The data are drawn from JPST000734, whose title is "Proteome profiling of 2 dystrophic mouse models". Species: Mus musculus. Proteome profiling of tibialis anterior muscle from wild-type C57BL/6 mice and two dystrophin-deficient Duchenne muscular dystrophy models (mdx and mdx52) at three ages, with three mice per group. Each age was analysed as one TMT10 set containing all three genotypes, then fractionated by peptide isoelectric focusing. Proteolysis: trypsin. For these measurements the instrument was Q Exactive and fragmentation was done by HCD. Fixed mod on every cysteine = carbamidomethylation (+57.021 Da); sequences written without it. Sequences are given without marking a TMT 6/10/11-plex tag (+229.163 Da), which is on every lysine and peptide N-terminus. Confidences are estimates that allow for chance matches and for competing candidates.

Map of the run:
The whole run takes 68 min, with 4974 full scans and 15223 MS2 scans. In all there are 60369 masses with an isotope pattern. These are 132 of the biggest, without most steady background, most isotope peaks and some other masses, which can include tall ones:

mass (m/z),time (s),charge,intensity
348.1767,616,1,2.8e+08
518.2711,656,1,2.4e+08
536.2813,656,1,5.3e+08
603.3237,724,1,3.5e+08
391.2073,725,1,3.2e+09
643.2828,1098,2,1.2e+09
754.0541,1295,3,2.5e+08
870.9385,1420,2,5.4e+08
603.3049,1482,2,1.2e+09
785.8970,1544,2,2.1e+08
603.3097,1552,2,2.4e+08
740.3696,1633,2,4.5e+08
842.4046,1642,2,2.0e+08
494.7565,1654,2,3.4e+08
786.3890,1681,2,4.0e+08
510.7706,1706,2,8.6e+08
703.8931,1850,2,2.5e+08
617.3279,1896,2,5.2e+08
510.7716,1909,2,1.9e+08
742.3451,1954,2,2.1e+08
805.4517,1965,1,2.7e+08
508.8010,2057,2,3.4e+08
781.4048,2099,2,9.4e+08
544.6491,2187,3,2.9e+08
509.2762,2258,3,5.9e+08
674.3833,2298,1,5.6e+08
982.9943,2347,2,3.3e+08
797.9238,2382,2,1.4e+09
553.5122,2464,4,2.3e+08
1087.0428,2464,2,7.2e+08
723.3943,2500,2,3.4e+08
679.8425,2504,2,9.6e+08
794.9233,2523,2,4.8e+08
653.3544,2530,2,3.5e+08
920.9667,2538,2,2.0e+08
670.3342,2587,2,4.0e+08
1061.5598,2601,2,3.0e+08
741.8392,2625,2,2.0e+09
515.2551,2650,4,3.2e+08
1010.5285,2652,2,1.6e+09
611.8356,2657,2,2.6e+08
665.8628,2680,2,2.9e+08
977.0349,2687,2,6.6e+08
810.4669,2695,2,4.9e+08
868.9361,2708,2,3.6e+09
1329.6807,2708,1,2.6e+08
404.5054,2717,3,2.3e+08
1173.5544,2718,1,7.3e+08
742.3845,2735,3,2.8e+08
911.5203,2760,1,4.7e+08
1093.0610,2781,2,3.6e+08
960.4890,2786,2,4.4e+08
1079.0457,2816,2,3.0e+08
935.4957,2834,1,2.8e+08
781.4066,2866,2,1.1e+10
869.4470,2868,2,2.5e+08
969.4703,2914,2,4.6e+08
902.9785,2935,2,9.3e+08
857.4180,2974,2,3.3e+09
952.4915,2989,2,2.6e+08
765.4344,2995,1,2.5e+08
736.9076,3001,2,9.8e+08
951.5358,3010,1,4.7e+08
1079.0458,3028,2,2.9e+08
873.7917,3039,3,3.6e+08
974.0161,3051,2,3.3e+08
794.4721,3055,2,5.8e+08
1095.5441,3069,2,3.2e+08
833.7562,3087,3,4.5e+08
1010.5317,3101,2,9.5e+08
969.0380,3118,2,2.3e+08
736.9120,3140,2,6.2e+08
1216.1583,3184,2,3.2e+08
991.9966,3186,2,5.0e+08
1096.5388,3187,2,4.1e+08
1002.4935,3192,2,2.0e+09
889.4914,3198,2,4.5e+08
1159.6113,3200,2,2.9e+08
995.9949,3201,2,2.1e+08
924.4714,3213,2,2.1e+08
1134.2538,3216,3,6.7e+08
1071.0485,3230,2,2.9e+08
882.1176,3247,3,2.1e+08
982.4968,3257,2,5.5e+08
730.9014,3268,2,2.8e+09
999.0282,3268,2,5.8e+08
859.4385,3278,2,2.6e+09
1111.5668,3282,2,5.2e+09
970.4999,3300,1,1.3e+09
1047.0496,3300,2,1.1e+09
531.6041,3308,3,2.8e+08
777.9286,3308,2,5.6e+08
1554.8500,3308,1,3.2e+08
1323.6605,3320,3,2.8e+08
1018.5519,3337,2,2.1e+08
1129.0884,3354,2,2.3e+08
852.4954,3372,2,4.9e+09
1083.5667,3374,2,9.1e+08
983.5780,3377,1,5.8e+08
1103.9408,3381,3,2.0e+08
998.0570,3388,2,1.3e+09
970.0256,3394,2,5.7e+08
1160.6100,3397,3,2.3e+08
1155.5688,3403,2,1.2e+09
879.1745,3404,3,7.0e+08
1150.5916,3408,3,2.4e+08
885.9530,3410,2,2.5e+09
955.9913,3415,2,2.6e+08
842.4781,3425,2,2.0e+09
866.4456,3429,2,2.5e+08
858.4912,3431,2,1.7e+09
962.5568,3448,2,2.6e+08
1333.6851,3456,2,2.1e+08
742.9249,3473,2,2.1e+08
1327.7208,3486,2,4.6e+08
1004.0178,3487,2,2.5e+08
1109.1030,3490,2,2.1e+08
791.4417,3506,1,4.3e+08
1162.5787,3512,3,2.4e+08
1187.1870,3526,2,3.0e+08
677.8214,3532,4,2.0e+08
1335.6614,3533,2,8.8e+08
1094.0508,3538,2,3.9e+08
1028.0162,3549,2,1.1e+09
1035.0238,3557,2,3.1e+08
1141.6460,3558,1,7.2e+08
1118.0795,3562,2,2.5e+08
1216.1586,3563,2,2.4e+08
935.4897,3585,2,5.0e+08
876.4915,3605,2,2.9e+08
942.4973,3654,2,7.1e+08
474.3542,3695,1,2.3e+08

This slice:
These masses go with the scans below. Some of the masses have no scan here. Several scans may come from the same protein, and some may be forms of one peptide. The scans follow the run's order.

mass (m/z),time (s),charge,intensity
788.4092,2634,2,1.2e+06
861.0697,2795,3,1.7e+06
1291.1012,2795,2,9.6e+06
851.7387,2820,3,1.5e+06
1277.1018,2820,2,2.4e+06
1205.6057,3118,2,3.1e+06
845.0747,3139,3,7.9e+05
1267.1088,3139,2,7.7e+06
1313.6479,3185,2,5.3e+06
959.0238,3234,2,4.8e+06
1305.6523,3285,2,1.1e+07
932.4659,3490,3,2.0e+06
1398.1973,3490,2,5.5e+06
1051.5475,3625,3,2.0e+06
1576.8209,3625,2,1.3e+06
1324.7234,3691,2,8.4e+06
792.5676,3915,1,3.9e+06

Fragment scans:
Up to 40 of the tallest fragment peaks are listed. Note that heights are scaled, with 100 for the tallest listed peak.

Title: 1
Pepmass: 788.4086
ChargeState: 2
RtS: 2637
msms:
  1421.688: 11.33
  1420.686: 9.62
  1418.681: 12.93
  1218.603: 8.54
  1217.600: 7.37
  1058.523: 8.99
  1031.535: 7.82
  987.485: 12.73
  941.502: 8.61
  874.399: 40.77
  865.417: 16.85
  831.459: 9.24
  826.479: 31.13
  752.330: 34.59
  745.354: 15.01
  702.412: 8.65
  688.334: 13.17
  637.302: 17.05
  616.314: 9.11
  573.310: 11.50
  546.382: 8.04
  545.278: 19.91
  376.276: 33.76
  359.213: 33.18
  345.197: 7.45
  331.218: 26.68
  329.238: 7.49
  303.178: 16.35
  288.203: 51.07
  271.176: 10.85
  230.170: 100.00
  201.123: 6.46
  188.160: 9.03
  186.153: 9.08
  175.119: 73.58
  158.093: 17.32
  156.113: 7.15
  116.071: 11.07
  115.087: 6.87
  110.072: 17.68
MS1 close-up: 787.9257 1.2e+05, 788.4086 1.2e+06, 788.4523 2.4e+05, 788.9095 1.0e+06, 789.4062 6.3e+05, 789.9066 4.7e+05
Suggested sequence: EGEAEELATELR
Reliability: secure, 99%
Ion assignments:
m/z 158.093: y1-NH3
m/z 175.119: y1
m/z 230.170: tag ion
m/z 271.176: y2-NH3
m/z 288.203: y2
m/z 331.218: a1
m/z 359.213: b1
m/z 545.278: b3
m/z 616.314: b4
m/z 702.412: y6
m/z 745.354: b5
m/z 831.459: y7
m/z 874.399: b6
m/z 987.485: b7
m/z 1031.535: y9
m/z 1058.523: b8
m/z 1217.600: y11
m/z 1218.603: y11 13C

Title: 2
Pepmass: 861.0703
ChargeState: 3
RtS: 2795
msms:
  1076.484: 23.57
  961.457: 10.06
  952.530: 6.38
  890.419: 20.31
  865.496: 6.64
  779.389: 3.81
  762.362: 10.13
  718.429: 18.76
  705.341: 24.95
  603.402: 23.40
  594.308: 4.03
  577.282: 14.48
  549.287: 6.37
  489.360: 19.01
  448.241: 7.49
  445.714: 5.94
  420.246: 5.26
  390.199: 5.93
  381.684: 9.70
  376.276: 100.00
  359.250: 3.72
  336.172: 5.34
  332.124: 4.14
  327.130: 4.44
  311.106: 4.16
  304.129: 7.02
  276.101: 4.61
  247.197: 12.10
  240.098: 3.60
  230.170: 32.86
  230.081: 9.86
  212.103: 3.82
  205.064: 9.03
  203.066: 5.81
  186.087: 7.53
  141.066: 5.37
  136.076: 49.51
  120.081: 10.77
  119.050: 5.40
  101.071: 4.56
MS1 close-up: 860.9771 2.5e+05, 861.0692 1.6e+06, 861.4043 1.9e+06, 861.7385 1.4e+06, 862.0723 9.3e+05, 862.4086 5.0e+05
Suggested sequence: W[Dioxidation]EQGQADYM[Oxidation]GADSFDNIK
Reliability: probable, 90%
Ion assignments:
m/z 101.071: Imm-Q
m/z 120.081: Imm-F
m/z 136.076: Imm-Y
m/z 186.087: internal QG
m/z 203.066: internal DS
m/z 205.064: internal M[Oxidation]G
m/z 230.170: tag ion
m/z 276.101: internal M[Oxidation]GA
m/z 311.106: internal YM[Oxidation]
m/z 359.250: y1-NH3
m/z 376.276: y1
m/z 420.246: a1
m/z 448.241: b1
m/z 489.360: y2
m/z 549.287: a2
m/z 577.282: b2
m/z 603.402: y3
m/z 705.341: b3
m/z 718.429: y4
m/z 762.362: b4
m/z 865.496: y5
m/z 890.419: b5
m/z 952.530: y6
m/z 961.457: b6
m/z 1076.484: b7

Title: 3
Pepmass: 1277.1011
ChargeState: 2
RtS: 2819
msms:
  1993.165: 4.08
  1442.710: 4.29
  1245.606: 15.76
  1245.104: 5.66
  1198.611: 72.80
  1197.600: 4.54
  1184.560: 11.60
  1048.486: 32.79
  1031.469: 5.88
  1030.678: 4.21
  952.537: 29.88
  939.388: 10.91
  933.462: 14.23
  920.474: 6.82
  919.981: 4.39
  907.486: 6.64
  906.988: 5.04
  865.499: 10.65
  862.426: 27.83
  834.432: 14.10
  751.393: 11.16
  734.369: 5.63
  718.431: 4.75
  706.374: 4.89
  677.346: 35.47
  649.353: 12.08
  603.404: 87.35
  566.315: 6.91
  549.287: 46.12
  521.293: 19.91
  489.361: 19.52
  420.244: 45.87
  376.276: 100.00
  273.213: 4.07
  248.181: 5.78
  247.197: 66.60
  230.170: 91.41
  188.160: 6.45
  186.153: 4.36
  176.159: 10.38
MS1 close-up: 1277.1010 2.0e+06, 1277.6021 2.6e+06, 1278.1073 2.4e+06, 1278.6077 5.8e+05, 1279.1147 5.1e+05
Compared with scan 2, the neutral mass is about 28.00 Da lighter. The peaks in common include that scan's y1, y2, y3, y4, y5 and y6. Shifted by that mass: that scan's b1 to 420.244, b2 to 549.287, b3 to 677.346, b4 to 734.369, b5 to 862.426.
Suggested sequence: W[Trp->Kynurenin]EQGQADYM[Oxidation]GADSFDNIK
Reliability: probable, 90%
Ion assignments:
m/z 230.170: tag ion
m/z 376.276: y1
m/z 420.244: b1
m/z 489.361: y2
m/z 521.293: a2
m/z 549.287: b2
m/z 603.404: y3
m/z 649.353: a3
m/z 677.346: b3
m/z 706.374: a4
m/z 718.431: y4
m/z 734.369: b4
m/z 834.432: a5
m/z 862.426: b5
m/z 865.499: y5
m/z 933.462: b6
m/z 952.537: y6
m/z 1031.469: b7-NH3
m/z 1048.486: b7
m/z 1245.104: parent-CH4SO++
m/z 1245.606: parent-CH4SO++ 13C

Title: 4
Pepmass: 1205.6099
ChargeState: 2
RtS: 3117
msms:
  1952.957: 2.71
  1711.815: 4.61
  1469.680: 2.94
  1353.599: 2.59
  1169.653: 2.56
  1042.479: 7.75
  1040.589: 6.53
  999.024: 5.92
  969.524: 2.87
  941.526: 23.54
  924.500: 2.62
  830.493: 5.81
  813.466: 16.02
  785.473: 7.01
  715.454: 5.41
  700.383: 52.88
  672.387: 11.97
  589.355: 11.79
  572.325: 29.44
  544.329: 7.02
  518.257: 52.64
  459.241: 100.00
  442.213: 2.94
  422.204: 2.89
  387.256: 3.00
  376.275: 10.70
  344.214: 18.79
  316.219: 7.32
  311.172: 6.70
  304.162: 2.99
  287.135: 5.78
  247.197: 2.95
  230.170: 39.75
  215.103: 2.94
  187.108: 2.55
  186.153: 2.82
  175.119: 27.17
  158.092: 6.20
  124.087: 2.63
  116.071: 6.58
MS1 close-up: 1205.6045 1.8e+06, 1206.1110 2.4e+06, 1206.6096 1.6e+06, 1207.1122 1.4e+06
Suggested sequence: NDLQLQVQAEAEGLAD[Dehydrated]AEER
Reliability: favoured, 65%
Could also be: NDLQLQVQAEAE[Dehydrated]GLADAEER (outside chance, 10%); NDLQLQVQAEAEGLADAE[Dehydrated]ER (outside chance, 10%)
Positional isomers that this scan does not fully resolve.
Ion assignments under the best match:
m/z 158.092: y1-NH3
m/z 175.119: y1
m/z 230.170: tag ion
m/z 287.135: y2-NH3
m/z 304.162: y2
m/z 316.219: a1
m/z 344.214: b1
m/z 442.213: b2-NH3
m/z 459.241: b2
m/z 544.329: a3
m/z 572.325: b3
m/z 672.387: a4
m/z 700.383: b4
m/z 785.473: a5
m/z 813.466: b5
m/z 924.500: b6-NH3
m/z 941.526: b6
m/z 1040.589: b7
m/z 1042.479: y10
m/z 1353.599: y13-NH3
m/z 1469.680: y14

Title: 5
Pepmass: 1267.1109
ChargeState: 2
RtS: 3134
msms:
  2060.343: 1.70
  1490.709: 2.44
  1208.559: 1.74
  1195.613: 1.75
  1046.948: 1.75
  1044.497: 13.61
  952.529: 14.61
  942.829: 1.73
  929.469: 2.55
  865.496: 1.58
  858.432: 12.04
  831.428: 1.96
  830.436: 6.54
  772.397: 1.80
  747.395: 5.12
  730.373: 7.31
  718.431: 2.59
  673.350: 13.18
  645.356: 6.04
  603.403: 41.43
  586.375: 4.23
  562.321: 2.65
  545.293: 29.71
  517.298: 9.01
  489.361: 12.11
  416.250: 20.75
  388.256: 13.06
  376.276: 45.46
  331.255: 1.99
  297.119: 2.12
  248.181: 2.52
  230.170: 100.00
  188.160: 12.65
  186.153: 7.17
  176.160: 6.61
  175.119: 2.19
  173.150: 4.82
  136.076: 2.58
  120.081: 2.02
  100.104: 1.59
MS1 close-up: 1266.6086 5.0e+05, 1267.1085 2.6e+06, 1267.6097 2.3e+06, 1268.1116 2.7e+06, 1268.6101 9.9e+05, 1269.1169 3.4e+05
Against scan 3, this peptide measures about 19.98 Da lighter. The peaks in common include scan 3's y1, y2, y3, y4, y5 and y6.
Suggested sequence: WEQGQADYMGADSFDNIK
Reliability: secure, 99%
Ion assignments:
m/z 120.081: Imm-F
m/z 136.076: Imm-Y
m/z 230.170: tag ion
m/z 376.276: y1
m/z 388.256: a1
m/z 416.250: b1
m/z 489.361: y2
m/z 517.298: a2
m/z 545.293: b2
m/z 586.375: y3-NH3
m/z 603.403: y3
m/z 645.356: a3
m/z 673.350: b3
m/z 718.431: y4
m/z 730.373: b4
m/z 830.436: a5
m/z 858.432: b5
m/z 865.496: y5
m/z 929.469: b6
m/z 952.529: y6
m/z 1044.497: b7
m/z 1195.613: y9

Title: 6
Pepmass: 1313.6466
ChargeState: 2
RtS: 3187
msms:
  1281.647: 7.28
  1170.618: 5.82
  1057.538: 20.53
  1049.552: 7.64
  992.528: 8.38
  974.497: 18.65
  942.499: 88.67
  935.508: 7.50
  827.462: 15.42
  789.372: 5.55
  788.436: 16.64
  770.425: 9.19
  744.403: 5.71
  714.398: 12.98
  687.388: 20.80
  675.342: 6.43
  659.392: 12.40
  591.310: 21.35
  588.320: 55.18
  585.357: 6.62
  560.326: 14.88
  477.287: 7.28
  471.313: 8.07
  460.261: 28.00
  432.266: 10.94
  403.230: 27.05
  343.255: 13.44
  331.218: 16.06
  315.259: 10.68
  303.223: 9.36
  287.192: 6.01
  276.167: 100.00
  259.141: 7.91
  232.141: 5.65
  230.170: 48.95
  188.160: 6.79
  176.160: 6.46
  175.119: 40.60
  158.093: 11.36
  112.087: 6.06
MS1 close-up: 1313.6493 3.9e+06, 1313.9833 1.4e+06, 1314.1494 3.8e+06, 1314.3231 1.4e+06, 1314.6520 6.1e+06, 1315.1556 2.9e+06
Suggested sequence: TEQVTFGGPTAQVVEM[Oxidation]DLSDTR
Reliability: secure, 99%
Ion assignments:
m/z 112.087: Imm-R-NH3
m/z 158.093: y1-NH3
m/z 175.119: y1
m/z 230.170: tag ion
m/z 259.141: y2-NH3
m/z 276.167: y2
m/z 303.223: a1
m/z 331.218: b1
m/z 432.266: a2
m/z 460.261: b2
m/z 560.326: a3
m/z 588.320: b3
m/z 591.310: y5
m/z 659.392: a4
m/z 687.388: b4
m/z 770.425: b5-H2O
m/z 788.436: b5
m/z 789.372: y14++
m/z 935.508: b6
m/z 992.528: b7
m/z 1049.552: b8
m/z 1281.647: parent-CH4SO++

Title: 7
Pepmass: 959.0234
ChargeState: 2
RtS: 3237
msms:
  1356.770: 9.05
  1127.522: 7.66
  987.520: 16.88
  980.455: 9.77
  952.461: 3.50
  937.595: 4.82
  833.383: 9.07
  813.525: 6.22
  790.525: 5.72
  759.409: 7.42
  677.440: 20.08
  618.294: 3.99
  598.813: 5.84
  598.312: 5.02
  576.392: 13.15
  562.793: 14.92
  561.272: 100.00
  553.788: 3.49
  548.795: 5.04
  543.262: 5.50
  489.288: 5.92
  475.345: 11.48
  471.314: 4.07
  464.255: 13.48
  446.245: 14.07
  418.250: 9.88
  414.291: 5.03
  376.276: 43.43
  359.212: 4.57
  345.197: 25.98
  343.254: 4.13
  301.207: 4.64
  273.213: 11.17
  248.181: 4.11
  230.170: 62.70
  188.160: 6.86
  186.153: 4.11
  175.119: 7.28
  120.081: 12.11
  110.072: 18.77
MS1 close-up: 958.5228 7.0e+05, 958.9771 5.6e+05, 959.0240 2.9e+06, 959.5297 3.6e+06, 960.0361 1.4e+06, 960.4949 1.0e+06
Suggested sequence: DTN[Deamidated]GSQFFITTVK
Reliability: secure, 99%
Ion assignments:
m/z 120.081: Imm-F
m/z 230.170: tag ion
m/z 345.197: b1
m/z 376.276: y1
m/z 418.250: a2
m/z 446.245: b2
m/z 475.345: y2
m/z 543.262: b3-H2O
m/z 561.272: b3
m/z 576.392: y3
m/z 618.294: b4
m/z 677.440: y4
m/z 790.525: y5
m/z 833.383: b6
m/z 937.595: y6
m/z 952.461: a7
m/z 980.455: b7
m/z 1127.522: b8
m/z 1356.770: y10

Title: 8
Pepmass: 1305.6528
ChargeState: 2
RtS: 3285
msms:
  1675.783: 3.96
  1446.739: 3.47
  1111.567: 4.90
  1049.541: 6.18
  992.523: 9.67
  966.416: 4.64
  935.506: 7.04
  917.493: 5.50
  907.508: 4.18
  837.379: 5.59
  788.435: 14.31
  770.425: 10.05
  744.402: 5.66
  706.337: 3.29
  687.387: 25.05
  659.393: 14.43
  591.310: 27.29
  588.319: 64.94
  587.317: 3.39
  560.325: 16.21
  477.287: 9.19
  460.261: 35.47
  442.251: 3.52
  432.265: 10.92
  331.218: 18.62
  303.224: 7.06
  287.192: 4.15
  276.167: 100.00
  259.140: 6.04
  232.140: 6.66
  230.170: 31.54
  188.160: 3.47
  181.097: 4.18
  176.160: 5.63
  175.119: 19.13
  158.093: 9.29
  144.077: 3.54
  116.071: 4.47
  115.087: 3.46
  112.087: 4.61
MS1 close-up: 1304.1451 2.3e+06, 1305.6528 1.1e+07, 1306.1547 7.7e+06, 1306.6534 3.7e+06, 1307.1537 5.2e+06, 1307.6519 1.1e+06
Relative to scan 6, this peptide measures about 15.99 Da lighter. Shared peaks include scan 6's b4, b5, b6, b7, b8, y1, y2 and y5.
Suggested sequence: TEQVTFGGPTAQVVEMDLSDTR
Reliability: secure, 99%
Ion assignments:
m/z 112.087: Imm-R-NH3
m/z 158.093: y1-NH3
m/z 175.119: y1
m/z 230.170: tag ion
m/z 259.140: y2-NH3
m/z 276.167: y2
m/z 303.224: a1
m/z 331.218: b1
m/z 432.265: a2
m/z 442.251: b2-H2O
m/z 460.261: b2
m/z 560.325: a3
m/z 588.319: b3
m/z 591.310: y5
m/z 659.393: a4
m/z 687.387: b4
m/z 706.337: y6
m/z 770.425: b5-H2O
m/z 788.435: b5
m/z 837.379: y7
m/z 907.508: a6
m/z 917.493: b6-H2O
m/z 935.506: b6
m/z 966.416: y8
m/z 992.523: b7
m/z 1049.541: b8
m/z 1446.739: b12
m/z 1675.783: y16

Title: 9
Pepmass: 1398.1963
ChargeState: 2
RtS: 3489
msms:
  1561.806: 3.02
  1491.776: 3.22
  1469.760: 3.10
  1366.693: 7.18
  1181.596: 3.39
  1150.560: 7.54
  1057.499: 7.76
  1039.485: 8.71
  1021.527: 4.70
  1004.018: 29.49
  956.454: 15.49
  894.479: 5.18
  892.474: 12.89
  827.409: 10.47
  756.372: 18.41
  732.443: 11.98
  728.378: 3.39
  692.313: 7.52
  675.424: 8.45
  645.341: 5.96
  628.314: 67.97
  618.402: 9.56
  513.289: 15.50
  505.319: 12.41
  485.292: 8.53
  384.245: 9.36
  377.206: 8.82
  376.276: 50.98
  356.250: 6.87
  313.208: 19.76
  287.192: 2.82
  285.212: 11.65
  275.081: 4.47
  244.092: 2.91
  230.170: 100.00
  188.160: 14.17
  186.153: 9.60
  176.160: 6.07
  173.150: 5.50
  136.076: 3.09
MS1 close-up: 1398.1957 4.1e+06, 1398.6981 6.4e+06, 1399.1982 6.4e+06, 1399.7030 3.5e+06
Suggested sequence: M[Oxidation]AEDQAETIANLIEECGGLEK
Reliability: secure, 99%
Ion assignments:
m/z 230.170: tag ion
m/z 275.081: internal CGG
m/z 376.276: y1
m/z 377.206: b1
m/z 384.245: b2-CH4SO
m/z 505.319: y2
m/z 513.289: b3-CH4SO
m/z 618.402: y3
m/z 628.314: b4-CH4SO
m/z 675.424: y4
m/z 692.313: b4
m/z 732.443: y5
m/z 756.372: b5-CH4SO
m/z 827.409: b6-CH4SO
m/z 892.474: y6
m/z 956.454: b7-CH4SO
m/z 1021.527: y7
m/z 1057.499: b8-CH4SO
m/z 1150.560: y8
m/z 1561.806: y12

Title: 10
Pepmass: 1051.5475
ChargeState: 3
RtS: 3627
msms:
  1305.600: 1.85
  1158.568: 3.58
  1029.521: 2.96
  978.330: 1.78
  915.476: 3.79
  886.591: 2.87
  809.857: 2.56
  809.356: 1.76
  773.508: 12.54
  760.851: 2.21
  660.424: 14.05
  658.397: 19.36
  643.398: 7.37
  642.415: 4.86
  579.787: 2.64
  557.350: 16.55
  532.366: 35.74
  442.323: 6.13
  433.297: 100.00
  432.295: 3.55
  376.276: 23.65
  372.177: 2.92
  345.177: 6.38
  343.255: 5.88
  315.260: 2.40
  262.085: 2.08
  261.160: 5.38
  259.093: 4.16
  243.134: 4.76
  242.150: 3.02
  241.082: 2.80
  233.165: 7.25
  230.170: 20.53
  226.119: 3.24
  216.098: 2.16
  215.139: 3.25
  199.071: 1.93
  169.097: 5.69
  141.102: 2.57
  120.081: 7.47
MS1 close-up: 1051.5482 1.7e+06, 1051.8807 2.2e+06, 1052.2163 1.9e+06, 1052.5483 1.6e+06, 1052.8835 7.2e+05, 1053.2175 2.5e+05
Suggested sequence: IVDTPCNEM[Oxidation]NTDIFLEEIIQVGK
Reliability: secure, 99%
Ion assignments:
m/z 120.081: Imm-F
m/z 215.139: internal LE-CO
m/z 216.098: internal NT
m/z 230.170: tag ion
m/z 233.165: internal IF-CO
m/z 241.082: internal EE-H2O
m/z 242.150: internal IQ
m/z 243.134: internal LE
m/z 259.093: internal EE
m/z 261.160: internal IF
m/z 262.085: internal M[Oxidation]N
m/z 315.260: a1
m/z 343.255: b1
m/z 372.177: internal LEE
m/z 376.276: y1
m/z 433.297: y2
m/z 442.323: b2
m/z 532.366: y3
m/z 557.350: b3
m/z 642.415: y4-H2O
m/z 643.398: y4-NH3
m/z 658.397: b4
m/z 660.424: y4
m/z 773.508: y5
m/z 886.591: y6
m/z 915.476: b6
m/z 1029.521: b7
m/z 1158.568: b8
m/z 1305.600: b9

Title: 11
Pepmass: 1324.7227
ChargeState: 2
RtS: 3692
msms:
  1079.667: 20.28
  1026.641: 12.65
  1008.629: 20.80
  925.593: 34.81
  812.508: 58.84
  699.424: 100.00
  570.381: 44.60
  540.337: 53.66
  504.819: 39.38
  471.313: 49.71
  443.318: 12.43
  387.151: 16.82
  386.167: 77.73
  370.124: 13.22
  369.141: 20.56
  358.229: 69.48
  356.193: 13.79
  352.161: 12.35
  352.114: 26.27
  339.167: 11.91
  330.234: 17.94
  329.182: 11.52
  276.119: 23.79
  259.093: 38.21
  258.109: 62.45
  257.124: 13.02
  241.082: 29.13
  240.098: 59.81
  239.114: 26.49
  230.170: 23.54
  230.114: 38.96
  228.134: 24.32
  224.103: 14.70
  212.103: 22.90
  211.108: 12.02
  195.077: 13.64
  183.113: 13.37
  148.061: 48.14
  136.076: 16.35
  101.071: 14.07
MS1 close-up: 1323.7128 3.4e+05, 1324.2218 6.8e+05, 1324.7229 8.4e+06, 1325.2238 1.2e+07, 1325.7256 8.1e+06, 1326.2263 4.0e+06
Suggested sequence: QIVEILTAYASAVGIGTTQVQQE
Reliability: probable, 90%
Ion assignments:
m/z 101.071: Imm-Q
m/z 136.076: Imm-Y
m/z 148.061: y1
m/z 212.103: internal TQ-H2O
m/z 228.134: internal QV
m/z 230.114: internal TQ
m/z 230.170: tag ion
m/z 257.124: internal QQ
m/z 258.109: y2-H2O
m/z 259.093: y2-NH3
m/z 276.119: y2
m/z 329.182: internal TQV
m/z 330.234: a1
m/z 356.193: internal QVQ
m/z 358.229: b1
m/z 386.167: y3-H2O
m/z 387.151: y3-NH3
m/z 443.318: a2
m/z 471.313: b2
m/z 570.381: b3
m/z 699.424: b4
m/z 812.508: b5
m/z 925.593: b6
m/z 1008.629: b7-H2O
m/z 1026.641: b7
m/z 1079.667: b8-H2O

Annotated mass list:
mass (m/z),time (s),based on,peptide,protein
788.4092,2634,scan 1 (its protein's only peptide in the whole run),EGEAEELATELR,Sbk2 (rests on one peptide)
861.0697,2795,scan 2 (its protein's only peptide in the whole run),W[Dioxidation]EQGQADYM[Oxidation]GADSFDNIK,Gyg1 (rests on one peptide)
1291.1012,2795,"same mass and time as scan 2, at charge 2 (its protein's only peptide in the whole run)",W[Dioxidation]EQGQADYM[Oxidation]GADSFDNIK,Gyg1 (rests on one peptide)
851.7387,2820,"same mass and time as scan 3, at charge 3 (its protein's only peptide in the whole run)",W[Trp->Kynurenin]EQGQADYM[Oxidation]GADSFDNIK,Gyg1 (rests on one peptide)
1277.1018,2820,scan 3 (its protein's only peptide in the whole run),W[Trp->Kynurenin]EQGQADYM[Oxidation]GADSFDNIK,Gyg1 (rests on one peptide)
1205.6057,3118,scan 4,NDLQLQVQAEAEGLAD[Dehydrated]AEER (site uncertain),Myh2
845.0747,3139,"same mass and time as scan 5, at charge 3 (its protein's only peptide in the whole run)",WEQGQADYMGADSFDNIK,Gyg1 (rests on one peptide)
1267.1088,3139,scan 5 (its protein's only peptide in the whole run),WEQGQADYMGADSFDNIK,Gyg1 (rests on one peptide)
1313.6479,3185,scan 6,TEQVTFGGPTAQVVEM[Oxidation]DLSDTR,a variant or close relative of Synm
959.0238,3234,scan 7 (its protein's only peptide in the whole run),DTN[Deamidated]GSQFFITTVK,Ppib (rests on one peptide)
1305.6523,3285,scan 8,TEQVTFGGPTAQVVEMDLSDTR,a variant or close relative of Synm
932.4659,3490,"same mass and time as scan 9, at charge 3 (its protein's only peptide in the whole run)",M[Oxidation]AEDQAETIANLIEECGGLEK,Kpna4 (rests on one peptide)
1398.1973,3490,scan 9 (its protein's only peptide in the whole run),M[Oxidation]AEDQAETIANLIEECGGLEK,Kpna4 (rests on one peptide)
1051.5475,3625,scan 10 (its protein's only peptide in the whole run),IVDTPCNEM[Oxidation]NTDIFLEEIIQVGK,Npepl1 (rests on one peptide)
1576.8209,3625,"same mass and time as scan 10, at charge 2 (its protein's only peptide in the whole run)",IVDTPCNEM[Oxidation]NTDIFLEEIIQVGK,Npepl1 (rests on one peptide)
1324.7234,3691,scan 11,QIVEILTAYASAVGIGTTQVQQE,Immt
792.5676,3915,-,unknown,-